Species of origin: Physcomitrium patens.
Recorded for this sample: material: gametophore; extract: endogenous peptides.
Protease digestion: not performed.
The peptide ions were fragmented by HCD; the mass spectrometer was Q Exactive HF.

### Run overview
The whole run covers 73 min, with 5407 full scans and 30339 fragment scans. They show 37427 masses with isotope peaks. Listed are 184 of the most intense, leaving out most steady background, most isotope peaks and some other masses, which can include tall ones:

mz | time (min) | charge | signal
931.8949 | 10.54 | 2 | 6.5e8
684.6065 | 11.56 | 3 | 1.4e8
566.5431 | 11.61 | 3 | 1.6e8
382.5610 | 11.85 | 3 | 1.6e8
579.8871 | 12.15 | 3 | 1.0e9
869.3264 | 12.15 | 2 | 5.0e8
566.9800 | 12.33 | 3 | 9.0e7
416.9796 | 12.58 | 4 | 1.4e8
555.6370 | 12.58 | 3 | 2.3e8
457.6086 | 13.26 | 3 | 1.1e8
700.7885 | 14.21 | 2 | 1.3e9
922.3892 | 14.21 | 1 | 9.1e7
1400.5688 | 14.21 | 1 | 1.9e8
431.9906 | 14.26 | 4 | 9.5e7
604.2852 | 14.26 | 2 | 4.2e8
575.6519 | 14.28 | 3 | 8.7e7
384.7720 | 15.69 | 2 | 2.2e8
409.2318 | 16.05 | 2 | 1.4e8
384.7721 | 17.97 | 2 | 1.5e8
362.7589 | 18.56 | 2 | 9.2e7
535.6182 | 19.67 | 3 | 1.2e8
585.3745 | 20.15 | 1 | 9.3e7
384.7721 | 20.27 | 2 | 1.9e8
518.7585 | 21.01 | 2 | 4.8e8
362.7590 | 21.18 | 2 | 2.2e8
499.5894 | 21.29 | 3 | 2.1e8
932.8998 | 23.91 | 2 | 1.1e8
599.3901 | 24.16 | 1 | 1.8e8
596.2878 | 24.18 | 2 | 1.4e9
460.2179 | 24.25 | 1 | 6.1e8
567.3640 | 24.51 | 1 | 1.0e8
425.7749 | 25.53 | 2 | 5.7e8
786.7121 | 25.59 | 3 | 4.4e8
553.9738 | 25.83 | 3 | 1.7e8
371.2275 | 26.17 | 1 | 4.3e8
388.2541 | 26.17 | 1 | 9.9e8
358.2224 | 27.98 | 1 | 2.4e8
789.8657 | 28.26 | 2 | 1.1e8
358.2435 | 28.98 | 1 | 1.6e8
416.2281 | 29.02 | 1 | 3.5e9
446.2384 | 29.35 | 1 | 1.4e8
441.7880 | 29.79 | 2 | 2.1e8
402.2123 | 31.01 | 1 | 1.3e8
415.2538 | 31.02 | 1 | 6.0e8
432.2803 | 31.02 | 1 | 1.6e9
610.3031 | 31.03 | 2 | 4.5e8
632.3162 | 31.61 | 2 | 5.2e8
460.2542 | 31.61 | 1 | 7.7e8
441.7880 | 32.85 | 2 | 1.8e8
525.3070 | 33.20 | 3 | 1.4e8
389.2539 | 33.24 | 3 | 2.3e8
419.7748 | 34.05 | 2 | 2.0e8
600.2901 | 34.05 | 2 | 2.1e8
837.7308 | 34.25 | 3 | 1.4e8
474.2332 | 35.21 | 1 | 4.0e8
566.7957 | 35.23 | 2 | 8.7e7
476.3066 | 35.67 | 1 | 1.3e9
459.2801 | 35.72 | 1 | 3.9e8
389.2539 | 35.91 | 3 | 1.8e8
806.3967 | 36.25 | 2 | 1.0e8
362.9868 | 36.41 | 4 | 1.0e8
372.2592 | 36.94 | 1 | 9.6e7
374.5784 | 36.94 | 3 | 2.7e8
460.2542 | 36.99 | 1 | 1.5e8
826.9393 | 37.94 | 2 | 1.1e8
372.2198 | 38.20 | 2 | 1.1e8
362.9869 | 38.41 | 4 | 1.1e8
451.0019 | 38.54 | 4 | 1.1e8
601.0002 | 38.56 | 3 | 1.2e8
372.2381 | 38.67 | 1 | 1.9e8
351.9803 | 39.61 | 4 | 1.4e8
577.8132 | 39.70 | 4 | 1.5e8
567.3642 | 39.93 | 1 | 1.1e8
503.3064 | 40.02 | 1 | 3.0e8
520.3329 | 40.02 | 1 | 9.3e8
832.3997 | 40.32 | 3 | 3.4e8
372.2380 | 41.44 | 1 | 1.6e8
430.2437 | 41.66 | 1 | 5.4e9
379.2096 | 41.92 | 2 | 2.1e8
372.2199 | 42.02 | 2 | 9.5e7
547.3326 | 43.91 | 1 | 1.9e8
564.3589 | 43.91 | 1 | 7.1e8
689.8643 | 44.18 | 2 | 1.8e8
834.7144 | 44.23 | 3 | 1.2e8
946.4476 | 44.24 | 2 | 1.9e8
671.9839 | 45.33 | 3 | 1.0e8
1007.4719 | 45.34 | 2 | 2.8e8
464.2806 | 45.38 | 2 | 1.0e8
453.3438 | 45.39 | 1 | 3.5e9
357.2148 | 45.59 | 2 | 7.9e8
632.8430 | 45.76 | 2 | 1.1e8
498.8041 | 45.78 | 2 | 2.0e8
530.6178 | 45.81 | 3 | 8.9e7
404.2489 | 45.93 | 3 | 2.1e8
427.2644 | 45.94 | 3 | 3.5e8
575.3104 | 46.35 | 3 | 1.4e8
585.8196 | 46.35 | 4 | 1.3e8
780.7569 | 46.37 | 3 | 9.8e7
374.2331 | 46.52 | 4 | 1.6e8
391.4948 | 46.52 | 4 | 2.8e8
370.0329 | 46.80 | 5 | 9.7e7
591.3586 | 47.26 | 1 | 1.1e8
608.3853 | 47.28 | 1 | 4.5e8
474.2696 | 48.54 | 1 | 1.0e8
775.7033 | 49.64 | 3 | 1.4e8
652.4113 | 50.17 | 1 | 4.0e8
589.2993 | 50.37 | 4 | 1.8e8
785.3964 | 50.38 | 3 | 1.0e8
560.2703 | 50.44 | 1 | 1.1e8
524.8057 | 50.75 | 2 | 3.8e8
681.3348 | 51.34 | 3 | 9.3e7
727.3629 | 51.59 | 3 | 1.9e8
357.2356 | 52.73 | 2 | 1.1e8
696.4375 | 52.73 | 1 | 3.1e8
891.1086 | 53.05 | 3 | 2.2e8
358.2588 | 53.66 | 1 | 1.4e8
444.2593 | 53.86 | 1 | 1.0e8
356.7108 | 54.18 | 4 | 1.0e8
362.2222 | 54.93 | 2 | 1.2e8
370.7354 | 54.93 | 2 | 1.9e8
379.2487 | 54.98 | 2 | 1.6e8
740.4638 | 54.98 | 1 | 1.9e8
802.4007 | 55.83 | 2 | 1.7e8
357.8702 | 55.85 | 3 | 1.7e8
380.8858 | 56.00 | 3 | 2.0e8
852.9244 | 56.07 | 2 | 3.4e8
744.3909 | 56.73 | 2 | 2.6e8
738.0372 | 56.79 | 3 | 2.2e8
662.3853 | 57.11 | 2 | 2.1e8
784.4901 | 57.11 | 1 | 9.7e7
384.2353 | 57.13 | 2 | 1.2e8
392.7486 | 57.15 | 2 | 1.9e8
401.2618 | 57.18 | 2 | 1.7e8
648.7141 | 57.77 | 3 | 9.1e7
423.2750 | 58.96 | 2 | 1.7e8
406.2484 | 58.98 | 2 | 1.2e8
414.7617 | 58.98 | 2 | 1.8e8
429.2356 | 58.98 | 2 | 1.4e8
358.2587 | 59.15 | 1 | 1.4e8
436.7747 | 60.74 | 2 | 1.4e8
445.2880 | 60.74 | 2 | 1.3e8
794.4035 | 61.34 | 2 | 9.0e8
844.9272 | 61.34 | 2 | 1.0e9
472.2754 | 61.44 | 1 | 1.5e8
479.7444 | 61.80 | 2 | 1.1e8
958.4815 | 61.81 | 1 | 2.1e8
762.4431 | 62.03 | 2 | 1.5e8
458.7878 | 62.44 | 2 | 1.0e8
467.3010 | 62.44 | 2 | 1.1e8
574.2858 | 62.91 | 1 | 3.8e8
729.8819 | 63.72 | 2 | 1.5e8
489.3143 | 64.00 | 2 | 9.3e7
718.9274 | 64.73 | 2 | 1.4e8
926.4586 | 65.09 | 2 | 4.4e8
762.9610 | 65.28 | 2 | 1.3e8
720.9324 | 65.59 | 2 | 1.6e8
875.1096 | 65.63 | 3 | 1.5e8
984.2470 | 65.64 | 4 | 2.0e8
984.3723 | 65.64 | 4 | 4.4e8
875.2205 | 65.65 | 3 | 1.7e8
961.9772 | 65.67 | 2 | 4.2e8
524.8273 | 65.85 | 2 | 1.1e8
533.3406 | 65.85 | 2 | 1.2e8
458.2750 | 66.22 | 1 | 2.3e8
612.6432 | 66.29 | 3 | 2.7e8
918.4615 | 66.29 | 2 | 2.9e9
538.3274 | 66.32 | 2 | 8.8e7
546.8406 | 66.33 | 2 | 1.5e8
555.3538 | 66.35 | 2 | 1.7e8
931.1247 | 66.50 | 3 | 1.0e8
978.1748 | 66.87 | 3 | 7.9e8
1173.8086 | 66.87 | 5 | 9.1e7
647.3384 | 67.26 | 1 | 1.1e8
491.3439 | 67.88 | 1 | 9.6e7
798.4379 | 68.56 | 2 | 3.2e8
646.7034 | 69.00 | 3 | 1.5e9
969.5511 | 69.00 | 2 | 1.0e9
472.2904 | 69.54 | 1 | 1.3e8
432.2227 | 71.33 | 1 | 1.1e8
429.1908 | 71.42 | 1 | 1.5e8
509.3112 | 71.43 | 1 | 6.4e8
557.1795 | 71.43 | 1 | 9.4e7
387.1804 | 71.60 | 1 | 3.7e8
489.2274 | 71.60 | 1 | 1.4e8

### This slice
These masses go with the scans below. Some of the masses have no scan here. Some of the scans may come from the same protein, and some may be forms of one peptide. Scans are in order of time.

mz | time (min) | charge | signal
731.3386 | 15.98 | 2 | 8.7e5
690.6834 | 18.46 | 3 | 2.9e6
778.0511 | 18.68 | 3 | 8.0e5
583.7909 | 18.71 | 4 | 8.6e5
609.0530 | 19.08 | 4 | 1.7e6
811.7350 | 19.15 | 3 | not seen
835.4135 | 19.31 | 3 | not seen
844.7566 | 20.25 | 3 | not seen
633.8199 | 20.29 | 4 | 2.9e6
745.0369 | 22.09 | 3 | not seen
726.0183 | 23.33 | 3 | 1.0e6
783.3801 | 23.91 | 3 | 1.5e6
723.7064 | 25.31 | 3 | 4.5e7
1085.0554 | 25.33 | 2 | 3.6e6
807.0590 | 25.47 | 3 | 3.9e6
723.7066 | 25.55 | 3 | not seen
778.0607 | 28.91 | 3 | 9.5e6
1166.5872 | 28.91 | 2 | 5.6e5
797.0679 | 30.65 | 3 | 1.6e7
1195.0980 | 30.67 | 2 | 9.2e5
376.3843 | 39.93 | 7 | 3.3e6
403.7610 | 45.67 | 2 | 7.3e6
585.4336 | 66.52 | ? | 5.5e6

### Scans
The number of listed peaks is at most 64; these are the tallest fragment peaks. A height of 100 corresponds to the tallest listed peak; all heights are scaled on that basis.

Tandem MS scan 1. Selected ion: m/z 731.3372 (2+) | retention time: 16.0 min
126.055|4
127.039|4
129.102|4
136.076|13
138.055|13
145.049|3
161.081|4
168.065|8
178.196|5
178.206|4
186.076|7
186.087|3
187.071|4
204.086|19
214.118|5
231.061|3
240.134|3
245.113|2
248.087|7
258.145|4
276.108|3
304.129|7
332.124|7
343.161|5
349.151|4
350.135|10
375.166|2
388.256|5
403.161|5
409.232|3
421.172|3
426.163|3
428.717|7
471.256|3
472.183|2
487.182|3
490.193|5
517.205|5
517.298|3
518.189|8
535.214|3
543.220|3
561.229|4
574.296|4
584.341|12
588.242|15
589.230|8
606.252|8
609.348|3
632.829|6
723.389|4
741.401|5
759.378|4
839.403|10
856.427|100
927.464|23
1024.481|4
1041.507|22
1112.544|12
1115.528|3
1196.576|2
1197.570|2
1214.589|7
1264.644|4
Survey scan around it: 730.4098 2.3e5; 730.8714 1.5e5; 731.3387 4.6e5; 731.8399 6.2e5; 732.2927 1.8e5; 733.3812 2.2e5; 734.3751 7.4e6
Peak assignments:
856.427 y8
927.464 y9
1041.507 y10
588.242 b6-H2O
136.076 imm. Y
1112.544 y11
350.135 b3
839.403 y8-NH3
518.189 b5-NH3
606.252 b6
589.230 b6-NH3
332.124 b3-H2O
428.717 y8(2+)
248.087 y2
1214.589 b12
517.205 b5-H2O
214.118 internal VN
403.161 b4-H2O
349.151 internal YAN
759.378 y7
187.071 b2
574.296 y5
1024.481 y10-NH3
231.061 y2-NH3
535.214 b5
186.087 internal AN
1115.528 b11
609.348 internal PGQRAV
421.172 b4
1197.570 b12-NH3
1196.576 b12-H2O
Peptide candidates: {"EGYANAPGQRAVND": "99%"}
From: Uncharacterized protein (LOC112281375, A9SPV7)

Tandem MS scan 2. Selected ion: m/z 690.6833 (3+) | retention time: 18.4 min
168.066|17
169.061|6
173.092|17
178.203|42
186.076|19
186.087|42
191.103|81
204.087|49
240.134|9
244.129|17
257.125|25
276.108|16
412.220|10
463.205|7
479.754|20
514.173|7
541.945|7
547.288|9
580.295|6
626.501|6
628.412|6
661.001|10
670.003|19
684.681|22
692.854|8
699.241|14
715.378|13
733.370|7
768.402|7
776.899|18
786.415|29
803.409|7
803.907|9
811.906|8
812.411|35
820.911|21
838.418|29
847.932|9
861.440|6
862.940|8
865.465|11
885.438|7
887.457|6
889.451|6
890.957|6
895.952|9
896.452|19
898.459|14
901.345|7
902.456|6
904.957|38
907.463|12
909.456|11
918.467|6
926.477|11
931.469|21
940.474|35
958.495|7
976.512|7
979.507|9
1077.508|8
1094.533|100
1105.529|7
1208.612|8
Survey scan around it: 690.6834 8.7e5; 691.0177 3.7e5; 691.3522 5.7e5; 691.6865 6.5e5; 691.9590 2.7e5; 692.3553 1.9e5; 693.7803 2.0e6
Peak assignments:
1094.533 b11
191.103 y2
186.087 b2
904.957 b18(2+)
940.474 b19(2+)
257.125 b3
684.681 parent-H2O(3+)
820.911 b16(2+)
931.469 b19-H2O(2+)
479.754 y10-H2O(2+)
173.092 y2-H2O
244.129 y3-H2O
898.459 y18-H2O(2+)
907.463 y18(2+)
865.465 b9
412.220 y5-H2O
240.134 internal PAA
547.288 internal PKYGT
979.507 b10
895.952 b18-H2O(2+)
1077.508 b11-NH3
811.906 b16-H2O(2+)
976.512 y10
733.370 b14-NH3(2+)
958.495 y10-H2O
861.440 y9-H2O
169.061 b2-NH3
Peptide candidates: {"ANAPGQRAVNDPKYGTPAATA": "90%"}
From: Uncharacterized protein (LOC112281375, A9SPV7)

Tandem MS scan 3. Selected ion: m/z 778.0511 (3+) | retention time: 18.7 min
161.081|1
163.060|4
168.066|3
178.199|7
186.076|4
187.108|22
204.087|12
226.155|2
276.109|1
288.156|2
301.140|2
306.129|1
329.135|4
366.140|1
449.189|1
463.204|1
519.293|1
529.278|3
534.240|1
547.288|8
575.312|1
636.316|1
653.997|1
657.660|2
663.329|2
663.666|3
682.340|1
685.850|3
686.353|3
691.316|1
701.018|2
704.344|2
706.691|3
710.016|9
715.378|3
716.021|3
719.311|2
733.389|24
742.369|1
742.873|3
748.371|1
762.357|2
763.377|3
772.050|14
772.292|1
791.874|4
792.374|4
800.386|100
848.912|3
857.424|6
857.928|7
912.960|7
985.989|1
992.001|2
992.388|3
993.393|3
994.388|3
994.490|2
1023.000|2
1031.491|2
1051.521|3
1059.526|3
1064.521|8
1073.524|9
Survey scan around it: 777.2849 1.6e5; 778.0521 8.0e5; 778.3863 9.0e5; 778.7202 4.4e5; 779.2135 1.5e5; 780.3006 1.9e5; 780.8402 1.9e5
Peak assignments:
800.386 b15(2+)
733.389 y7
187.108 y2
772.050 parent-H2O(3+)
1073.524 b20(2+)
1064.521 b20-H2O(2+)
547.288 internal PKYGT
912.960 b17(2+)
792.374 b15-NH3(2+) M+1
791.874 b15-NH3(2+)
715.378 y7-H2O
848.912 b16(2+)
686.353 b13(2+) M+1
685.850 b13(2+)
742.873 b14(2+)
1023.000 b19(2+)
762.357 b7
226.155 internal PK
994.490 b18(2+)
288.156 y3
691.316 b6
636.316 b12(2+)
Peptide candidates: {"REGYANAPGQRAVNDPKYGTPA": "99%"}
From: Uncharacterized protein (LOC112281375, A9SPV7)

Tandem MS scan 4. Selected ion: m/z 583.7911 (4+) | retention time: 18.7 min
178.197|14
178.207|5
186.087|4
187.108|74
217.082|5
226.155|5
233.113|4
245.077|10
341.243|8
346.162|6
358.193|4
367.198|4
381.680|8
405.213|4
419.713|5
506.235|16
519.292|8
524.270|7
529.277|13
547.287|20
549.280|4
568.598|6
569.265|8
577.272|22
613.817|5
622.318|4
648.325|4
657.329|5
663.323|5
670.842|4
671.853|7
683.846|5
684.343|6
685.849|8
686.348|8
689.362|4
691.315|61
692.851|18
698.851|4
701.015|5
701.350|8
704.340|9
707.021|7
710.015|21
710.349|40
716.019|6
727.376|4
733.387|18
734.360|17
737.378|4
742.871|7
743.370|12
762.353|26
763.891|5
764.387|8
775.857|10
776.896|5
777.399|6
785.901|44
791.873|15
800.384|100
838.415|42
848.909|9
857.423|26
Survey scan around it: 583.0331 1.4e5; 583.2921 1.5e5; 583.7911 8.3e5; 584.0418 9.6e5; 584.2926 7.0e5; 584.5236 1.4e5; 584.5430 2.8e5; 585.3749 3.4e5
Same neutral mass as scan 3, at another charge and at about the same time. Recurring here: that scan's b6, b7, b13(2+), b14(2+), b15(2+), b16(2+), y2 and y7.
Peak assignments:
800.384 b15(2+)
187.108 y2
691.315 b6
785.901 y15(2+)
762.353 b7
577.272 b5
547.287 internal PKYGT
733.387 y7
734.360 b14-NH3(2+)
506.235 b4
791.873 b15-NH3(2+)
743.370 b14(2+) M+1
848.909 b16(2+)
381.680 b7(2+)
686.348 b13(2+) M+1
685.849 b13(2+)
742.871 b14(2+)
524.270 y15(3+)
777.399 y15-H2O(2+) M+1
716.019 b20(3+)
346.162 b6(2+)
776.896 y15-H2O(2+)
663.323 b18(3+)
226.155 internal PK
367.198 y7(2+)
186.087 internal AN
737.378 y14(2+)
358.193 y7-H2O(2+)
549.280 a5
Peptide candidates: {"REGYANAPGQRAVNDPKYGTPA": "99%"}
From: Uncharacterized protein (LOC112281375, A9SPV7)

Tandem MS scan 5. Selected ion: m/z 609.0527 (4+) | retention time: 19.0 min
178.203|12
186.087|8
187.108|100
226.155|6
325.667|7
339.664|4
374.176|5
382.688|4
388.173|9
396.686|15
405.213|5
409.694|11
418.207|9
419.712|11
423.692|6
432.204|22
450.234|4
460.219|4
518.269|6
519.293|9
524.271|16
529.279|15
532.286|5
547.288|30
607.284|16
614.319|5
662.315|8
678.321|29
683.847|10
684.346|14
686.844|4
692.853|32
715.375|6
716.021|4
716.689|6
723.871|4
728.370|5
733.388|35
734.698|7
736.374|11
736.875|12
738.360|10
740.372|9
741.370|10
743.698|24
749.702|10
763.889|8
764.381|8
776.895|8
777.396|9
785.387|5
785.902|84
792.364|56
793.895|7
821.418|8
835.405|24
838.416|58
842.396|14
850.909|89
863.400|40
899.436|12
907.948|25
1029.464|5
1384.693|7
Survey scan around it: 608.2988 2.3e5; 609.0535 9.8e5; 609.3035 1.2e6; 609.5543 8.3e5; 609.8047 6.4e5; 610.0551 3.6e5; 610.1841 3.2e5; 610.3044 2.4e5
Compared with scan 4, this peptide measures about 101.05 Da heavier. Shared peaks include that scan's y2, y7, y15(2+) and y15(3+). Moved by the same mass, divided by the ion's charge: scan 4's b4 to 607.284 (b5 here), b5 to 678.321 (b6 here), b6 to 792.364 (b7 here), b6(2+) to 396.686 (b7(2+) here), b7 to 863.400 (b8 here).
Peak assignments:
187.108 y2
850.909 b16(2+)
785.902 y15(2+)
792.364 b7
863.400 b8
733.388 y7
547.288 internal PKYGT
678.321 b6
835.405 a8
432.204 b8(2+)
524.271 y15(3+)
607.284 b5
396.686 b7(2+)
842.396 b16-NH3(2+)
899.436 b17(2+)
736.875 b14(2+) M+1
736.374 b14(2+)
749.702 b21(3+)
777.396 y15-NH3(2+)
388.173 b7-NH3(2+)
776.895 y15-H2O(2+)
186.087 internal AN
821.418 y16(2+)
226.155 internal PK
715.375 y7-H2O
423.692 b8-NH3(2+)
728.370 y14-H2O(2+)
450.234 internal KYGT
716.021 b20(3+)
339.664 b6(2+)
686.844 b13(2+)
Peptide candidates: {"TREGYANAPGQRAVNDPKYGTPA": "90%"}
From: Uncharacterized protein (LOC112281375, A9SPV7)

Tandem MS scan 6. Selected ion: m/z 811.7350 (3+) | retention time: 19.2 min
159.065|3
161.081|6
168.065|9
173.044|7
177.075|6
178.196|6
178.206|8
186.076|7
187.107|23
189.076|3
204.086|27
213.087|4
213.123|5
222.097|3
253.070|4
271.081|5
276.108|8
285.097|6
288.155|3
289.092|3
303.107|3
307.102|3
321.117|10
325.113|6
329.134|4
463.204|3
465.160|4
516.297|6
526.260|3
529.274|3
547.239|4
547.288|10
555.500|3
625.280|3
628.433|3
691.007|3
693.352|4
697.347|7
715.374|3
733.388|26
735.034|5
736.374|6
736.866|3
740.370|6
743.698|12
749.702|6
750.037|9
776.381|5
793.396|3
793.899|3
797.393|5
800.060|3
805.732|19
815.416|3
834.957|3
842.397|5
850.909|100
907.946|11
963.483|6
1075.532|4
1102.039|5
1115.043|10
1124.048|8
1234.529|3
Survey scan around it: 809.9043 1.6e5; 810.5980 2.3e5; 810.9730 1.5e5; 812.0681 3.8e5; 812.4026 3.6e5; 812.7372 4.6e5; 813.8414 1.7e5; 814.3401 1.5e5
Same neutral mass as scan 5, at another charge and at about the same time. Recurring here: that scan's b14(2+), b16(2+), y2 and y7.
Peak assignments:
850.909 b16(2+)
733.388 y7
187.107 y2
805.732 parent-H2O(3+)
547.288 internal PKYGT
1115.043 b21-H2O(2+)
1124.048 b21(2+)
736.374 b14(2+)
963.483 b18(2+)
842.397 b16-NH3(2+)
213.087 internal DP
793.899 b15(2+) M+1
715.374 y7-H2O
793.396 b15(2+)
288.155 y3
Peptide candidates: {"TREGYANAPGQRAVNDPKYGTPA": "90%"}
From: Uncharacterized protein (LOC112281375, A9SPV7)

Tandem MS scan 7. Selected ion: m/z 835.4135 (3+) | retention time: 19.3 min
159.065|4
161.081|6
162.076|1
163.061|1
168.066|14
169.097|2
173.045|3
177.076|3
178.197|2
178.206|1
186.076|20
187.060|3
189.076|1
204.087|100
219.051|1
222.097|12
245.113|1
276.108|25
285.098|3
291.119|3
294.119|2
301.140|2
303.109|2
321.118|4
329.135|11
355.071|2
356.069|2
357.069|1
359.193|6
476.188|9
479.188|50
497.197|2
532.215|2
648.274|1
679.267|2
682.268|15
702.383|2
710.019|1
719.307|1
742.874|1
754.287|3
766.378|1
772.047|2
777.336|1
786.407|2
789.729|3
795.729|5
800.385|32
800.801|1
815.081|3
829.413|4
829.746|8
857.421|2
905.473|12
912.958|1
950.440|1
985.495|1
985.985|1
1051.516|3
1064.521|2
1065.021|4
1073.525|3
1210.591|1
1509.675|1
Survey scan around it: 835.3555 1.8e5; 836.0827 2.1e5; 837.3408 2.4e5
Relative to scan 4, the neutral mass is about 172.08 Da heavier. Recurring here: that scan's b14(2+) and b15(2+). Shifted by that mass: scan 4's y2 to 359.193 (y4 here), y7 to 905.473 (y9 here).
Peak assignments:
800.385 b15(2+)
905.473 y9
829.746 parent-NH3(3+)
359.193 y4
829.413 parent-H2O(3+)
1065.021 b20-NH3(2+)
1073.525 b20(2+)
1064.521 b20-H2O(2+)
912.958 b17(2+)
985.985 b18-NH3(2+)
742.874 b14(2+)
Peptide candidates: {"REGYANAPGQRAVNDPKYGTPAAT": "60%"}
From: Uncharacterized protein (LOC112281375, A9SPV7), if the peptide is right

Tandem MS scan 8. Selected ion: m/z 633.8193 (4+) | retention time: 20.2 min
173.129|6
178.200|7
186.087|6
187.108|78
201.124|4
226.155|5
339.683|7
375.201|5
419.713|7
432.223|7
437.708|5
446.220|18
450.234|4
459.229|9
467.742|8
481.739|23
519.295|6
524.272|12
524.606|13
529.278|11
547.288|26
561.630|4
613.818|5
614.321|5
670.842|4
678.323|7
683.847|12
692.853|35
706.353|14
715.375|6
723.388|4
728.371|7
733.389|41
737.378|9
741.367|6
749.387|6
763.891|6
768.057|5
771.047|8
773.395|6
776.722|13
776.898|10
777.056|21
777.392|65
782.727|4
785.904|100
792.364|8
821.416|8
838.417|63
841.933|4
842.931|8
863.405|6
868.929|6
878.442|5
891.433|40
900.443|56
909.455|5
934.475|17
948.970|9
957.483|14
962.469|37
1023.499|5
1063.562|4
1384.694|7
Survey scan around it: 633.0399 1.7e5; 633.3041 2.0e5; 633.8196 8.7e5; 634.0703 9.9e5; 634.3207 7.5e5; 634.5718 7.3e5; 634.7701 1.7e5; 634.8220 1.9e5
Relative to scan 6, the neutral mass is about 99.06 Da heavier. Recurring here: scan 6's y2 and y7. Moved by the same mass, divided by the ion's charge: scan 6's b14(2+) to 785.904 (b15(2+) here), b15(2+) to 842.931 (b16(2+) here), b16(2+) to 900.443 (b17(2+) here).
Peak assignments:
785.904 b15(2+)
187.108 y2
777.392 b7
900.443 b17(2+)
733.389 y7
891.433 b8
962.469 b9
547.288 internal PKYGT
481.739 b9(2+)
446.220 b8(2+)
934.475 a9
706.353 b6
524.606 b15(3+) M+1
524.272 b15(3+)
776.898 b15-H2O(2+)
737.378 y14(2+)
948.970 b18(2+)
842.931 b16(2+)
821.416 y16(2+)
728.371 y14-H2O(2+)
186.087 internal AN
715.375 y7-H2O
173.129 a2
878.442 y17(2+)
437.708 b8-NH3(2+)
226.155 internal PK
450.234 internal KYGT
201.124 b2
782.727 b22(3+)
Peptide candidates: {"VTREGYANAPGQRAVNDPKYGTPA": "90%"}
From: Uncharacterized protein (LOC112281375, A9SPV7)

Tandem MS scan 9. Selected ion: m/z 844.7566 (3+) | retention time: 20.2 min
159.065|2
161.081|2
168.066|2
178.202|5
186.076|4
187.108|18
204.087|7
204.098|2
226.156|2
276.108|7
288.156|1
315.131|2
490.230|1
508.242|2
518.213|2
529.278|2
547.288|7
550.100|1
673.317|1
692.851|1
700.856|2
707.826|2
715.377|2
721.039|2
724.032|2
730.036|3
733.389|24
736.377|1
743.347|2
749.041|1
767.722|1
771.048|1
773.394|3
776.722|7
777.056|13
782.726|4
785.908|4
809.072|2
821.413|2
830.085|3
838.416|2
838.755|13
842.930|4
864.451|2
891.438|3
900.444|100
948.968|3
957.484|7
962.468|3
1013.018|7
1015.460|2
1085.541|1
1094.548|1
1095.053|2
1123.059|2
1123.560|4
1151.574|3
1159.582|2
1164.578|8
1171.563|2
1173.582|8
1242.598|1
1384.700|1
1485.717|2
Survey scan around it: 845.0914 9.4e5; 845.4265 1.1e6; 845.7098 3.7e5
The same neutral mass as scan 8, in a different charge state and at about the same time. Recurring here: scan 8's b8, b9, b15(2+), b16(2+), b17(2+), b18(2+), y2 and y7.
Peak assignments:
900.444 b17(2+)
733.389 y7
187.108 y2
838.755 parent-H2O(3+)
1173.582 b22(2+)
1164.578 b22-H2O(2+)
547.288 internal PKYGT
1013.018 b19(2+)
785.908 b15(2+)
1123.560 b21(2+) M+1
842.930 b16(2+)
962.468 b9
891.438 b8
948.968 b18(2+)
1123.059 b21(2+)
715.377 y7-H2O
1095.053 b20(2+) M+1
508.242 y5
700.856 b13(2+)
226.156 internal PK
288.156 y3
1085.541 b20-H2O(2+)
736.377 b14(2+)
1094.548 b20(2+)
490.230 y5-H2O
Peptide candidates: {"VTREGYANAPGQRAVNDPKYGTPA": "99%"}
From: Uncharacterized protein (LOC112281375, A9SPV7)

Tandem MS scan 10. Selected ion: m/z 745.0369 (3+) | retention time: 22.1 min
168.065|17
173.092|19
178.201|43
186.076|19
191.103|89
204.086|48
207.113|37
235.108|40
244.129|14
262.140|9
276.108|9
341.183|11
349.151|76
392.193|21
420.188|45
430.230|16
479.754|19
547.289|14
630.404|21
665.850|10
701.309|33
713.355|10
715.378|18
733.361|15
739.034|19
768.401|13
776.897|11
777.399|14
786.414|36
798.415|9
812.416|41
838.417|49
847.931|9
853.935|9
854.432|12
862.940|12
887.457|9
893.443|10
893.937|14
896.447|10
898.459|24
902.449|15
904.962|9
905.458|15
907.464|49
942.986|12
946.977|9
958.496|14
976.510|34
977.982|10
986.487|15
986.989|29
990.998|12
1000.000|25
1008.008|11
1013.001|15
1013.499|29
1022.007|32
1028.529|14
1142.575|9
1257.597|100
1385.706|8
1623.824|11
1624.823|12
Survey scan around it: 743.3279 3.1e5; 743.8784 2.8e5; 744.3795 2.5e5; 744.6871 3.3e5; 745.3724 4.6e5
Compared with scan 2, this peptide measures about 163.06 Da heavier. Recurring here: scan 2's y2, y10 and y18(2+). Moved by the same mass: that scan's b2 to 349.151 (b3 here), b3 to 420.188 (b4 here), b9 to 1028.529 (b10 here), b10 to 1142.575 (b11 here), b11 to 1257.597 (b12 here).
Peak assignments:
1257.597 b12
191.103 y2
349.151 b3
907.464 y18(2+)
420.188 b4
235.108 b2
207.113 a2
976.510 y10
1022.007 b20(2+)
1013.499 b20-NH3(2+)
986.989 b19(2+) M+1
1000.000 y20(2+)
898.459 y18-H2O(2+)
392.193 a4
739.034 parent-H2O(3+)
173.092 y2-H2O
479.754 y10-H2O(2+)
430.230 y5
986.487 b19(2+)
1013.001 b20-H2O(2+)
902.449 b17(2+)
1028.529 b10
547.289 internal PKYGT
893.937 b17-NH3(2+)
958.496 y10-H2O
244.129 y3-H2O
990.998 y20-H2O(2+)
942.986 y19(2+)
341.183 internal DPK
893.443 b17-H2O(2+)
977.982 b19-NH3(2+)
1142.575 b11
262.140 y3
Peptide candidates: {"YANAPGQRAVNDPKYGTPAATA": "90%"}
From: Uncharacterized protein (LOC112281375, A9SPV7)

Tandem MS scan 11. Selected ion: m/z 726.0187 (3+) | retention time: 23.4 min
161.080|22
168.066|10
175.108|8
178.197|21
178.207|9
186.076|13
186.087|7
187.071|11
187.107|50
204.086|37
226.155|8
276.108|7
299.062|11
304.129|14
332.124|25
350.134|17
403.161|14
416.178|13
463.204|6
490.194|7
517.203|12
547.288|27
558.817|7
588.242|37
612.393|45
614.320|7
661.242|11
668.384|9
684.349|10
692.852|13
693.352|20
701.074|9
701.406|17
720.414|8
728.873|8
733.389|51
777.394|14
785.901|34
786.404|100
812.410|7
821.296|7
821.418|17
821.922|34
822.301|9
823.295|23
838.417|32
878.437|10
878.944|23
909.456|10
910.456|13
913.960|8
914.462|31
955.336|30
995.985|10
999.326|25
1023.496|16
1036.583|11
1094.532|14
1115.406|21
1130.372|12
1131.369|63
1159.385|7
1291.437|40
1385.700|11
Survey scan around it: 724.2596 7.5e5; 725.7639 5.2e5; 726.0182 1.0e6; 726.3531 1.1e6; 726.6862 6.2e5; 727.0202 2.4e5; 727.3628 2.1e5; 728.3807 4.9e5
Against scan 4, this peptide measures about 156.10 Da lighter. The peaks in common include that scan's y2, y7 and y15(2+). Moved by the same mass: scan 4's b4 to 350.134 (b3 here).
Peak assignments:
733.389 y7
187.107 y2
588.242 b6-H2O
785.901 y15(2+)
547.288 internal PKYGT
332.124 b3-H2O
350.134 b3
821.418 y16(2+)
403.161 b4-H2O
777.394 y15-NH3(2+)
517.203 b5-H2O
187.071 b2
878.437 y17(2+)
913.960 y18(2+)
812.410 y16-H2O(2+)
Peptide candidates: {"EGYANAPGQRAVNDPKYGTPA": "90%"}
From: Uncharacterized protein (LOC112281375, A9SPV7)

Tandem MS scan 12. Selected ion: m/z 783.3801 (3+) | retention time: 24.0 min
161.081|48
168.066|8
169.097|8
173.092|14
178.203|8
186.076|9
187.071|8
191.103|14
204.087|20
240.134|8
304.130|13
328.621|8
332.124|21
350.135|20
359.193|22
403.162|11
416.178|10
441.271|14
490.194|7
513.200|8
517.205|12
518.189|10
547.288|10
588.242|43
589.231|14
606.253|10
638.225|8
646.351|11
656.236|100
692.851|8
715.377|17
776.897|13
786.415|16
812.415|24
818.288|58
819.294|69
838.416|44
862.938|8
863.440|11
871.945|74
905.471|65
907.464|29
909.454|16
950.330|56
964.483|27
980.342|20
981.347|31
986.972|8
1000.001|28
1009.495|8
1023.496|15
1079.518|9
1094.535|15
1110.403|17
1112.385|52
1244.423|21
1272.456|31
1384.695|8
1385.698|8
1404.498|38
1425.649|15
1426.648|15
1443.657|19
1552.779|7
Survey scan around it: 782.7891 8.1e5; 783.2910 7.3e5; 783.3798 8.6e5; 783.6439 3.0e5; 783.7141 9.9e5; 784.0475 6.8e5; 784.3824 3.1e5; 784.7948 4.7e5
Against scan 11, the neutral mass is about 172.08 Da heavier. Recurring here: scan 11's b2 and b3. Shifted by that mass, divided by the ion's charge: that scan's y2 to 359.193 (y4 here), y7 to 905.471 (y9 here), y15(2+) to 871.945 (y17(2+) here), y16(2+) to 907.464 (y18(2+) here), y17(2+) to 964.483 (y19(2+) here).
Peak assignments:
871.945 y17(2+)
905.471 y9
588.242 b6-H2O
907.464 y18(2+)
1000.001 y20(2+)
964.483 y19(2+)
359.193 y4
332.124 b3-H2O
350.135 b3
1443.657 b14
1426.648 b14-H2O M+1
1425.649 b14-H2O
191.103 y2
173.092 y2-H2O
589.231 b6-NH3
517.205 b5-H2O
403.162 b4-H2O
863.440 y17-H2O(2+) M+1
547.288 internal PKYGT
518.189 b5-NH3
606.253 b6
1079.518 b21(2+)
187.071 b2
862.938 y17-H2O(2+)
240.134 internal PAA
Peptide candidates: {"EGYANAPGQRAVNDPKYGTPAAT": "90%"}
From: Uncharacterized protein (LOC112281375, A9SPV7)

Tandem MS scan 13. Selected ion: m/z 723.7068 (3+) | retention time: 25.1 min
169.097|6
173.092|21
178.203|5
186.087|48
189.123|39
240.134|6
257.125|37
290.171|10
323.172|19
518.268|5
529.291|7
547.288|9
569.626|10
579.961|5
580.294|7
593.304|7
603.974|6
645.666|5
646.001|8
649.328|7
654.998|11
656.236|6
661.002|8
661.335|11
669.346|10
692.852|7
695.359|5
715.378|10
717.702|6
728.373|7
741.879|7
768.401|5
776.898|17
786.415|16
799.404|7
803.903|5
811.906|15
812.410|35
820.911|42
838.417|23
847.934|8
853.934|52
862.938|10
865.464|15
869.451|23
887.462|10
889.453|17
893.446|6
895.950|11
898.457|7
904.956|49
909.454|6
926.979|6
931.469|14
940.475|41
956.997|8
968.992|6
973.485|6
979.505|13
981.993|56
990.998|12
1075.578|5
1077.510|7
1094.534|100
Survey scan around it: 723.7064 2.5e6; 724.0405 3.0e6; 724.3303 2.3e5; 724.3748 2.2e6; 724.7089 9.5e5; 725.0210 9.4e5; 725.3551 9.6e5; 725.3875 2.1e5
Compared with scan 2, the neutral mass is about 99.07 Da heavier. Recurring here: that scan's b2, b3, b9, b10, b11, b16(2+), b18(2+) and b19(2+). Shifted by that mass, divided by the ion's charge: that scan's y2 to 290.171 (y3 here), y10 to 1075.578 (y11 here), y18(2+) to 956.997 (y19(2+) here).
Peak assignments:
1094.534 b11
981.993 b20-H2O(2+)
904.956 b18(2+)
186.087 b2
820.911 b16(2+)
940.475 b19(2+)
189.123 y2
257.125 b3
173.092 internal AT
865.464 b9
811.906 b16-H2O(2+)
931.469 b19-H2O(2+)
979.505 b10
990.998 b20(2+)
895.950 b18-H2O(2+)
290.171 y3
547.288 internal PKYGT
956.997 y19(2+)
741.879 b14(2+)
1077.510 b11-NH3
240.134 internal PAA
169.097 internal AP
717.702 parent-H2O(3+)
695.359 b7
1075.578 y11
Peptide candidates: {"ANAPGQRAVNDPKYGTPAATAV": "99%"}
From: Uncharacterized protein (LOC112281375, A9SPV7)

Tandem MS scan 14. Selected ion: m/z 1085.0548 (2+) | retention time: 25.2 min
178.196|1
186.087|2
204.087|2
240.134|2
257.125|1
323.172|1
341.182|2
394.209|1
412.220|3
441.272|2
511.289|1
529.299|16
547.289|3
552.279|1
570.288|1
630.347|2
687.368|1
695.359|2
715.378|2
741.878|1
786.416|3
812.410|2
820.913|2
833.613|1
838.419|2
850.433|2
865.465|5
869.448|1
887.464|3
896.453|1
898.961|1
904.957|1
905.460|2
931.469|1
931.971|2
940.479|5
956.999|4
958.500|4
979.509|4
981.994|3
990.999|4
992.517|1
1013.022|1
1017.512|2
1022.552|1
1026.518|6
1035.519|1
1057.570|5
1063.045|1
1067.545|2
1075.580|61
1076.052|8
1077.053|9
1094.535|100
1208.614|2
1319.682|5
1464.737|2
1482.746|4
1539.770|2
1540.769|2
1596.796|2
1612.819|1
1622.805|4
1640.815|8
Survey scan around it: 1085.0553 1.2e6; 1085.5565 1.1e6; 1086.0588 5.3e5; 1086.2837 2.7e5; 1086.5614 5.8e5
Same neutral mass as scan 13, in a different charge state and at about the same time. Shared peaks include scan 13's b11, b14(2+), b16(2+), b18(2+), b19(2+), b20(2+), y11 and y19(2+).
Peak assignments:
1094.535 b11
1075.580 y11
529.299 y6
1640.815 b16
1076.052 parent-H2O(2+)
1026.518 b21(2+)
1057.570 y11-H2O
940.479 b19(2+)
1319.682 b13
865.465 b9
1482.746 b14
1622.805 b16-H2O
990.999 b20(2+)
956.999 y19(2+)
979.509 b10
412.220 internal PAATA
981.994 b20-H2O(2+)
547.289 internal PKYGT
1017.512 b21-H2O(2+)
341.182 internal DPK
931.971 b19-NH3(2+)
850.433 y9
905.460 b18(2+) M+1
240.134 internal PAA
820.913 b16(2+)
630.347 y7
695.359 b7
1540.769 b15 M+1
1464.737 b14-H2O
186.087 b2
1539.770 b15
992.517 y20(2+)
931.469 b19-H2O(2+)
904.957 b18(2+)
687.368 y8
741.878 b14(2+)
257.125 b3
511.289 y6-H2O
1612.819 a16
Peptide candidates: {"ANAPGQRAVNDPKYGTPAATAV": "99%"}
From: Uncharacterized protein (LOC112281375, A9SPV7)

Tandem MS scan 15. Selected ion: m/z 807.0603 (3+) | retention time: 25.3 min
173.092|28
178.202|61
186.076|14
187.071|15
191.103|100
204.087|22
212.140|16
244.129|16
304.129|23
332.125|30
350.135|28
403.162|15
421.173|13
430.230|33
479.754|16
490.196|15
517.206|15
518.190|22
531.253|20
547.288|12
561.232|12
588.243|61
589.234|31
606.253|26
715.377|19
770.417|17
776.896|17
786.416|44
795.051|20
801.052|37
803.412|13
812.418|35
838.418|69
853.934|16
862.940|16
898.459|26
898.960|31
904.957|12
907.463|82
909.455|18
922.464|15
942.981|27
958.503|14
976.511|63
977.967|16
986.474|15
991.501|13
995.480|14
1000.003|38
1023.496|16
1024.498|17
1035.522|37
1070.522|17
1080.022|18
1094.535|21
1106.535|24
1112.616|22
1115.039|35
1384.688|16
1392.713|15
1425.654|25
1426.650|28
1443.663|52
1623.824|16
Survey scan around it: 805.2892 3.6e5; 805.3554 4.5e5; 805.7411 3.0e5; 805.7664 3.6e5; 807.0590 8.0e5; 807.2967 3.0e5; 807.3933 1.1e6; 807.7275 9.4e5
Compared with scan 12, this peptide measures about 71.04 Da heavier. Shared peaks include that scan's b2, b3, b6 and b14. Shifted by that mass, divided by the ion's charge: scan 12's b21(2+) to 1115.039 (b22(2+) here), y4 to 430.230 (y5 here), y9 to 976.511 (y10 here), y17(2+) to 907.463 (y18(2+) here), y18(2+) to 942.981 (y19(2+) here).
Peak assignments:
191.103 y2
907.463 y18(2+)
976.511 y10
588.243 b6-H2O
1443.663 b14
1000.003 y20(2+)
1035.522 y21(2+)
801.052 parent-H2O(3+)
1115.039 b22(2+)
430.230 y5
898.960 y18-H2O(2+) M+1
332.125 b3-H2O
173.092 y2-H2O
1426.650 b14-H2O M+1
350.135 b3
942.981 y19(2+)
606.253 b6
898.459 y18-H2O(2+)
1425.654 b14-H2O
1106.535 b22-NH3(2+)
518.190 b5-NH3
1070.522 b21-H2O(2+)
479.754 y10-H2O(2+)
244.129 y3-H2O
517.206 b5-H2O
403.162 b4-H2O
986.474 b19-H2O(2+)
187.071 b2
995.480 b19(2+)
958.503 y10-H2O
421.173 b4
547.288 internal PKYGT
Peptide candidates: {"EGYANAPGQRAVNDPKYGTPAATA": "90%"}
From: Uncharacterized protein (LOC112281375, A9SPV7)

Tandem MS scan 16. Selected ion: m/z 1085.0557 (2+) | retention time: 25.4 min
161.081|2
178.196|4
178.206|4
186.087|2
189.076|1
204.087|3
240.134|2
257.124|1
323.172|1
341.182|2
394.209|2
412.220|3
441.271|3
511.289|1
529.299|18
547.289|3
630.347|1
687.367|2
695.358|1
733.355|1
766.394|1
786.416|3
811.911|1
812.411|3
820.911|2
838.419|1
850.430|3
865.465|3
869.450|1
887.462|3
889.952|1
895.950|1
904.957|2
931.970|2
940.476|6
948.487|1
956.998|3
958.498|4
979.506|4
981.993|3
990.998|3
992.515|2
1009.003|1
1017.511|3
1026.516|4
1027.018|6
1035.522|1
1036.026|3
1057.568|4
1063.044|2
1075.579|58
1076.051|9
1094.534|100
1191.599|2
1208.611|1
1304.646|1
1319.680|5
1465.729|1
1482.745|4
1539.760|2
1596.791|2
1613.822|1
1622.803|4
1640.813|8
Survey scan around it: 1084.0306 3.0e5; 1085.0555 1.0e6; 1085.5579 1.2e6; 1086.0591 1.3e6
Same neutral mass as scan 13, at another charge and at about the same time. Shared peaks include that scan's b10, b11, b16(2+), b18(2+), b19(2+), b20(2+), y11 and y19(2+).
Peak assignments:
1094.534 b11
1075.579 y11
529.299 y6
1076.051 parent-H2O(2+)
1640.813 b16
1027.018 b21(2+) M+1
940.476 b19(2+)
1319.680 b13
1026.516 b21(2+)
1482.745 b14
1057.568 y11-H2O
1622.803 b16-H2O
979.506 b10
956.998 y19(2+)
990.998 b20(2+)
981.993 b20-H2O(2+)
850.430 y9
865.465 b9
1017.511 b21-H2O(2+)
547.289 internal PKYGT
412.220 internal PAATA
904.957 b18(2+)
1539.760 b15
341.182 internal DPK
186.087 b2
820.911 b16(2+)
240.134 internal PAA
992.515 y20(2+)
687.367 y8
1465.729 b14-NH3
895.950 b18-H2O(2+)
511.289 y6-H2O
766.394 b8
948.487 y19-NH3(2+)
630.347 y7
1304.646 y13
695.358 b7
811.911 b16-H2O(2+)
1613.822 y16-NH3
257.124 b3
Peptide candidates: {"ANAPGQRAVNDPKYGTPAATAV": "99%"}
From: Uncharacterized protein (LOC112281375, A9SPV7)

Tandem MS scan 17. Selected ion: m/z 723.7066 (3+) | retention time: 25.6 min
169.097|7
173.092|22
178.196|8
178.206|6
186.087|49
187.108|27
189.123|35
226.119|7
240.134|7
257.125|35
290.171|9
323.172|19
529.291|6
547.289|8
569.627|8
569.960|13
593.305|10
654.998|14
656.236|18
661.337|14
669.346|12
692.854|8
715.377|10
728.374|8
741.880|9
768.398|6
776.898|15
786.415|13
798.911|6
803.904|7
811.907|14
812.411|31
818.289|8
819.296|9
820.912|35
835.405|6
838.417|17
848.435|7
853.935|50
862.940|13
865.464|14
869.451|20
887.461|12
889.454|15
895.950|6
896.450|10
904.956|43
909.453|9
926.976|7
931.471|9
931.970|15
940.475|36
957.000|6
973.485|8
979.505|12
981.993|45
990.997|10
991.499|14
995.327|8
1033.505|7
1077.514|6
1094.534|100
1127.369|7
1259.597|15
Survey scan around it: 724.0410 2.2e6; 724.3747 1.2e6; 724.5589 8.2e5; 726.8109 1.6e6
Same precursor as scan 13 and at about the same time. Recurring here: that scan's b14(2+), b16(2+), b18(2+), b19(2+), b20(2+), y2, y3 and y19(2+).
Peak assignments:
1094.534 b11
186.087 b2
981.993 b20-H2O(2+)
904.956 b18(2+)
940.475 b19(2+)
820.912 b16(2+)
189.123 y2
257.125 b3
173.092 internal AT
931.970 b19-NH3(2+)
865.464 b9
811.907 b16-H2O(2+)
991.499 b20(2+) M+1
979.505 b10
990.997 b20(2+)
896.450 b18-NH3(2+)
931.471 b19-H2O(2+)
290.171 y3
741.880 b14(2+)
547.289 internal PKYGT
848.435 b9-NH3
169.097 internal AP
226.119 internal APG
240.134 internal PAA
895.950 b18-H2O(2+)
1077.514 b11-NH3
957.000 y19(2+)
Peptide candidates: {"ANAPGQRAVNDPKYGTPAATAV": "99%"}
From: Uncharacterized protein (LOC112281375, A9SPV7)

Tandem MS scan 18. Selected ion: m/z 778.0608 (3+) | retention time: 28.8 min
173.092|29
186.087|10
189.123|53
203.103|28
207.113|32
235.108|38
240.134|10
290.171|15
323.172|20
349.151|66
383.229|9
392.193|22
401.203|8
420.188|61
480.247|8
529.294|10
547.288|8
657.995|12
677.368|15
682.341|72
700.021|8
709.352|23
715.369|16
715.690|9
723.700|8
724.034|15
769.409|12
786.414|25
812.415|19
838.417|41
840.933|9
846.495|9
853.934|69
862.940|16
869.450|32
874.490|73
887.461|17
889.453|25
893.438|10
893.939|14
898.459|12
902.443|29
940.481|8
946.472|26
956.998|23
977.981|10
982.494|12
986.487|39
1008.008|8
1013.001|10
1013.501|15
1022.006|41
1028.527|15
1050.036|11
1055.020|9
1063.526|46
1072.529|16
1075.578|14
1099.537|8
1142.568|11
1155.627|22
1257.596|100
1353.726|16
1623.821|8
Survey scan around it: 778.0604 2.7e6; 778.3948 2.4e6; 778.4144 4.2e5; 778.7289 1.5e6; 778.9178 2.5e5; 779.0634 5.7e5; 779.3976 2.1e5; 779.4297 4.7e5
Relative to scan 10, the neutral mass is about 99.07 Da heavier. Recurring here: that scan's b3, b4, b10, b11, b12, b17(2+), b19(2+) and b20(2+). Moved by the same mass, divided by the ion's charge: scan 10's y2 to 290.171 (y3 here), y5 to 529.294 (y6 here), y10 to 1075.578 (y11 here), y18(2+) to 956.998 (y19(2+) here).
Peak assignments:
1257.596 b12
349.151 b3
420.188 b4
189.123 y2
1063.526 b21-H2O(2+)
1022.006 b20(2+)
986.487 b19(2+)
235.108 b2
207.113 a2
173.092 internal AT
902.443 b17(2+)
956.998 y19(2+)
392.193 a4
1072.529 b21(2+)
1028.527 b10
290.171 y3
1013.501 b20-NH3(2+)
1075.578 y11
893.939 b17-H2O(2+) M+1
1142.568 b11
893.438 b17-H2O(2+)
977.981 b19-NH3(2+)
1013.001 b20-H2O(2+)
529.294 y6
186.087 internal AN
240.134 internal PAA
1099.537 b22-NH3(2+)
547.288 internal PKYGT
Peptide candidates: {"YANAPGQRAVNDPKYGTPAATAV": "90%"}
From: Uncharacterized protein (LOC112281375, A9SPV7)

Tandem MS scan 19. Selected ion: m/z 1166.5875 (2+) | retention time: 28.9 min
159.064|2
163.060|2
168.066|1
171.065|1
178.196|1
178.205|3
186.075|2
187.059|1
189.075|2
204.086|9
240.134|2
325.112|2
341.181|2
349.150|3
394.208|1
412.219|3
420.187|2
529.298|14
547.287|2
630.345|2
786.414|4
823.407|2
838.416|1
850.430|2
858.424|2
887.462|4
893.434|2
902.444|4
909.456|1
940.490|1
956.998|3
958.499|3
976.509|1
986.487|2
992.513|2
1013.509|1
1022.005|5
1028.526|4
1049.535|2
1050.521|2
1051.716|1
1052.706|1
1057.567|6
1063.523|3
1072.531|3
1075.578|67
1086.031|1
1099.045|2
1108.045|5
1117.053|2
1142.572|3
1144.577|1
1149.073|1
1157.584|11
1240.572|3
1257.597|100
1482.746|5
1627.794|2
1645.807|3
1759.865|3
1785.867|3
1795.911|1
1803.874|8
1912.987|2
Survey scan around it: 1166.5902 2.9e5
Same neutral mass as scan 18, in a different charge state and at about the same time. The peaks in common include scan 18's b12, b17(2+), b19(2+), b20(2+), b21(2+), y6, y11 and y19(2+).
Peak assignments:
1257.597 b12
1075.578 y11
529.298 y6
1157.584 parent-H2O(2+)
1803.874 b17
1057.567 y11-H2O
1108.045 b22(2+)
1022.005 b20(2+)
1482.746 b14
1028.526 b10
902.444 b17(2+)
1645.807 b15
1785.867 b17-H2O
1072.531 b21(2+)
956.998 y19(2+)
1240.572 b12-NH3
349.150 b3
1142.572 b11
1063.523 b21-H2O(2+)
412.219 internal PAATA
986.487 b19(2+)
992.513 y20(2+)
823.407 b15(2+)
1912.987 y19
1099.045 b22-H2O(2+)
240.134 internal PAA
850.430 y9
893.434 b17-H2O(2+)
341.181 internal DPK
547.287 internal PKYGT
858.424 b8
1049.535 y21(2+)
1627.794 b15-H2O
630.345 y7
420.187 b4
Peptide candidates: {"YANAPGQRAVNDPKYGTPAATAV": "99%"}
From: Uncharacterized protein (LOC112281375, A9SPV7)

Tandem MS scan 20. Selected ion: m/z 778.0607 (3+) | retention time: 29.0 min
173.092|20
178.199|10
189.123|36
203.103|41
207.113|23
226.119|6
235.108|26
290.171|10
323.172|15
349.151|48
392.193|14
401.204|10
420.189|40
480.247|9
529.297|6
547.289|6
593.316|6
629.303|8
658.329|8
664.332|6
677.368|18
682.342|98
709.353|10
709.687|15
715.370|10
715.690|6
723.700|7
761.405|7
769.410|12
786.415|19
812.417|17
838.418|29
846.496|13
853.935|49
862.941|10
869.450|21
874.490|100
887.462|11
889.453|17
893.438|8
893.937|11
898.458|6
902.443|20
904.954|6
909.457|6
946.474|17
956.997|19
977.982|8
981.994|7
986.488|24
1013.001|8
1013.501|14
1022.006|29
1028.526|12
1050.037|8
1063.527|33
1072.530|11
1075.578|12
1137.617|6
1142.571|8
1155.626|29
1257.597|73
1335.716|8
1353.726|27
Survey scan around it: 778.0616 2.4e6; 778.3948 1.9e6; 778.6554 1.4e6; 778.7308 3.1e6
The same neutral mass as scan 19, in a different charge state and at about the same time. Recurring here: scan 19's b12, b17(2+), b19(2+), b20(2+), b21(2+), y6, y11 and y19(2+).
Peak assignments:
1257.597 b12
349.151 b3
420.189 b4
189.123 y2
1063.527 b21-H2O(2+)
1022.006 b20(2+)
235.108 b2
986.488 b19(2+)
207.113 a2
902.443 b17(2+)
956.997 y19(2+)
392.193 a4
1013.501 b20-NH3(2+)
1028.526 b10
1075.578 y11
1072.530 b21(2+)
893.937 b17-NH3(2+)
290.171 y3
1013.001 b20-H2O(2+)
893.438 b17-H2O(2+)
977.982 b19-NH3(2+)
1142.571 b11
629.303 b12(2+)
529.297 y6
547.289 internal PKYGT
226.119 internal APG
Peptide candidates: {"YANAPGQRAVNDPKYGTPAATAV": "90%"}
From: Uncharacterized protein (LOC112281375, A9SPV7)

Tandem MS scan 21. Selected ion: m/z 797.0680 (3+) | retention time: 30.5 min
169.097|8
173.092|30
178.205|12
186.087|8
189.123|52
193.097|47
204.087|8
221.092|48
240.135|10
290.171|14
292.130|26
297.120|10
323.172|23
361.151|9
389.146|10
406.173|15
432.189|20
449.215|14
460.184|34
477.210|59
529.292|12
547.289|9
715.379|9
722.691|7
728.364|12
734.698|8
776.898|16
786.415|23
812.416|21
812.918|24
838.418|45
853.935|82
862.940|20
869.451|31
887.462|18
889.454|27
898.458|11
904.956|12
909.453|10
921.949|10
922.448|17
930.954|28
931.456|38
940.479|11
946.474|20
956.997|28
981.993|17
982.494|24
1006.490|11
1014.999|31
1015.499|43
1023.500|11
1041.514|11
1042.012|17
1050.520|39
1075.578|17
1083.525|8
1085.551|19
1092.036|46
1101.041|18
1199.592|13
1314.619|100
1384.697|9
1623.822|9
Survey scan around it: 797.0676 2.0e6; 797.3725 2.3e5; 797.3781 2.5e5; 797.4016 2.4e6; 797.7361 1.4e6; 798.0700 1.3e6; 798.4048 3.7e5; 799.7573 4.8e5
Against scan 18, the neutral mass is about 57.02 Da heavier. The peaks in common include that scan's y2, y3, y11 and y19(2+). Shifted by that mass: scan 18's b2 to 292.130 (b3 here), b3 to 406.173 (b4 here), b4 to 477.210 (b5 here), b10 to 1085.551 (b11 here), b11 to 1199.592 (b12 here).
Peak assignments:
1314.619 b13
477.210 b5
189.123 y2
221.092 b2
193.097 a2
1092.036 b22-H2O(2+)
1015.499 b20(2+) M+1
1050.520 b21(2+)
931.456 b18(2+) M+1
460.184 b5-NH3
1014.999 b20(2+)
173.092 internal AT
930.954 b18(2+)
956.997 y19(2+)
292.130 b3
1085.551 b11
1101.041 b22(2+)
1075.578 y11
922.448 b18-NH3(2+)
1042.012 b21-NH3(2+)
406.173 b4
290.171 y3
449.215 b9-H2O(2+)
1199.592 b12
1041.514 b21-H2O(2+)
1006.490 b20-NH3(2+)
921.949 b18-H2O(2+)
240.135 internal PAA
389.146 b4-NH3
547.289 internal PKYGT
186.087 internal AN
169.097 internal AP
Peptide candidates: {"GYANAPGQRAVNDPKYGTPAATAV": "90%"}
From: Uncharacterized protein (LOC112281375, A9SPV7)

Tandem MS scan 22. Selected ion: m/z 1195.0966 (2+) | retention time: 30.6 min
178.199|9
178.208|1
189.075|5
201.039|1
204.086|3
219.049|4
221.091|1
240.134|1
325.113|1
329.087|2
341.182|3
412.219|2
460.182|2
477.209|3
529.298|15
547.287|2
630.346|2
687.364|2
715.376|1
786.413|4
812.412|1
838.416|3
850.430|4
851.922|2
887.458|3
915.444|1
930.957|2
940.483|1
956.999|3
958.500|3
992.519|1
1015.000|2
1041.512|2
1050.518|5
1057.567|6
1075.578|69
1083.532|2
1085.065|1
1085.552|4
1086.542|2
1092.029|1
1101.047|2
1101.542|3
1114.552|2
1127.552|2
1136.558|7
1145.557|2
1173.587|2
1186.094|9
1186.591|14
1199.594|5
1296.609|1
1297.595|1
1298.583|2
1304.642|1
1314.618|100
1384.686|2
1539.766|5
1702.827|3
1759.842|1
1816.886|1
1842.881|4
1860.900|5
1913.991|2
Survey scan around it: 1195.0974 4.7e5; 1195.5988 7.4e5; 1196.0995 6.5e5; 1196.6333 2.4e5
Same neutral mass as scan 21, at another charge and at about the same time. The peaks in common include that scan's b12, b13, b18(2+), b20(2+), b21(2+), b22(2+), y11 and y19(2+).
Peak assignments:
1314.618 b13
1075.578 y11
529.298 y6
1186.591 parent-NH3(2+)
1186.094 parent-H2O(2+)
1136.558 b23(2+)
1057.567 y11-H2O
1199.594 b12
1860.900 b18
1050.518 b21(2+)
1539.766 b15
1085.552 b11
1842.881 b18-H2O
850.430 y9
477.209 b5
1101.542 b22(2+) M+1
1702.827 b16
956.999 y19(2+)
341.182 internal DPK
1173.587 y12-NH3
1127.552 b23-H2O(2+)
1101.047 b22(2+)
1015.000 b20(2+)
930.957 b18(2+)
460.182 b5-NH3
630.346 y7
412.219 internal PAATA
687.364 y8
1041.512 b21-H2O(2+)
851.922 b16(2+)
547.287 internal PKYGT
1759.842 b17
915.444 b9
1085.065 y22(2+)
221.091 b2
992.519 y20(2+)
1297.595 b13-NH3
240.134 internal PAA
1296.609 b13-H2O
1092.029 b22-H2O(2+)
1304.642 y13
Peptide candidates: {"GYANAPGQRAVNDPKYGTPAATAV": "99%"}
From: Uncharacterized protein (LOC112281375, A9SPV7)

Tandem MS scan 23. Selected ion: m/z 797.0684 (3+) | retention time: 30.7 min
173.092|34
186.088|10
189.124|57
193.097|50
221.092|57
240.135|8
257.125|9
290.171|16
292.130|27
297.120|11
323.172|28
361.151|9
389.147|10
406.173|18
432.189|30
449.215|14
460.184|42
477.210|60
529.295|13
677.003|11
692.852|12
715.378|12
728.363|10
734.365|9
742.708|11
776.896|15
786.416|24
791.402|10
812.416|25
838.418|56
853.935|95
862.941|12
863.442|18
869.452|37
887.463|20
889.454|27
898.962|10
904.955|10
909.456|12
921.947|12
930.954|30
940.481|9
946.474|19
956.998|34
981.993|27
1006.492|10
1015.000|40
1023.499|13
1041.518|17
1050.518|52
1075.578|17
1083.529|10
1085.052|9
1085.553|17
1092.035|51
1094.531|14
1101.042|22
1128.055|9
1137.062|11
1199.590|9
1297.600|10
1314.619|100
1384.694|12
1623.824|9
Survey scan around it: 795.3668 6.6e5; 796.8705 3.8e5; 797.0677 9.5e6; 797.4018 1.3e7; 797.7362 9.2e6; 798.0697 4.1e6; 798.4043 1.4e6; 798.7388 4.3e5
The same precursor as scan 21 and at about the same time. The peaks in common include that scan's b18(2+), b20(2+), b21(2+), b22(2+), y2, y3, y11 and y19(2+).
Peak assignments:
1314.619 b13
477.210 b5
221.092 b2
189.124 y2
1050.518 b21(2+)
1092.035 b22-H2O(2+)
193.097 a2
460.184 b5-NH3
1015.000 b20(2+)
173.092 internal AT
956.998 y19(2+)
930.954 b18(2+)
292.130 b3
1101.042 b22(2+)
406.173 b4
1085.553 b11
1075.578 y11
1041.518 b21-H2O(2+)
290.171 y3
449.215 a5
529.295 y6
921.947 b18-H2O(2+)
186.088 internal AN
1006.492 b20-NH3(2+)
1297.600 b13-NH3
389.147 b4-NH3
1199.590 b12
257.125 internal ANA
1128.055 b23-NH3(2+)
1085.052 y22(2+)
240.135 internal PAA
Peptide candidates: {"GYANAPGQRAVNDPKYGTPAATAV": "90%"}
From: Uncharacterized protein (LOC112281375, A9SPV7)

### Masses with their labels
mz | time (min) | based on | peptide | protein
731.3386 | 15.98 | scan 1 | EGYANAPGQRAVND | Uncharacterized protein (A9SPV7)
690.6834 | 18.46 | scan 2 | ANAPGQRAVNDPKYGTPAATA | Uncharacterized protein (A9SPV7)
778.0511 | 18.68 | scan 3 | REGYANAPGQRAVNDPKYGTPA | Uncharacterized protein (A9SPV7)
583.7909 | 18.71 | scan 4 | REGYANAPGQRAVNDPKYGTPA | Uncharacterized protein (A9SPV7)
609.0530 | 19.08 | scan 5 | TREGYANAPGQRAVNDPKYGTPA | Uncharacterized protein (A9SPV7)
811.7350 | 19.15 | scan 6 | TREGYANAPGQRAVNDPKYGTPA | Uncharacterized protein (A9SPV7)
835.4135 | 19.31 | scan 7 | REGYANAPGQRAVNDPKYGTPAAT (uncertain) | Uncharacterized protein (A9SPV7), if the peptide is right
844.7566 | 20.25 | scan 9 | VTREGYANAPGQRAVNDPKYGTPA | Uncharacterized protein (A9SPV7)
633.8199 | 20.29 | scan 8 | VTREGYANAPGQRAVNDPKYGTPA | Uncharacterized protein (A9SPV7)
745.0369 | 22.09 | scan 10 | YANAPGQRAVNDPKYGTPAATA | Uncharacterized protein (A9SPV7)
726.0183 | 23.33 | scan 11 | EGYANAPGQRAVNDPKYGTPA | Uncharacterized protein (A9SPV7)
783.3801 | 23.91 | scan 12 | EGYANAPGQRAVNDPKYGTPAAT | Uncharacterized protein (A9SPV7)
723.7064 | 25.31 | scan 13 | ANAPGQRAVNDPKYGTPAATAV | Uncharacterized protein (A9SPV7)
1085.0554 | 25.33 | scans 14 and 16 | ANAPGQRAVNDPKYGTPAATAV | Uncharacterized protein (A9SPV7)
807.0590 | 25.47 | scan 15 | EGYANAPGQRAVNDPKYGTPAATA | Uncharacterized protein (A9SPV7)
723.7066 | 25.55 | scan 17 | ANAPGQRAVNDPKYGTPAATAV | Uncharacterized protein (A9SPV7)
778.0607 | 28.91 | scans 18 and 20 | YANAPGQRAVNDPKYGTPAATAV | Uncharacterized protein (A9SPV7)
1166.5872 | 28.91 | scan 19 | YANAPGQRAVNDPKYGTPAATAV | Uncharacterized protein (A9SPV7)
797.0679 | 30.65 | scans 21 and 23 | GYANAPGQRAVNDPKYGTPAATAV | Uncharacterized protein (A9SPV7)
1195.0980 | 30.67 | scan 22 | GYANAPGQRAVNDPKYGTPAATAV | Uncharacterized protein (A9SPV7)
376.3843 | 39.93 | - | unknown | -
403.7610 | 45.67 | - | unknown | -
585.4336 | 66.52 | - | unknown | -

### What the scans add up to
- Scans 1, 2, 3, 4, 5, 6, 8, 9, 10, 11, 12, 13, 14, 15, 16, 17, 18, 19, 20, 21, 22 and 23: 12 peptides of Uncharacterized protein (LOC112281375, A9SPV7). These scans cover residues 147-174 of its 174 residues. Scan 7 may belong here too.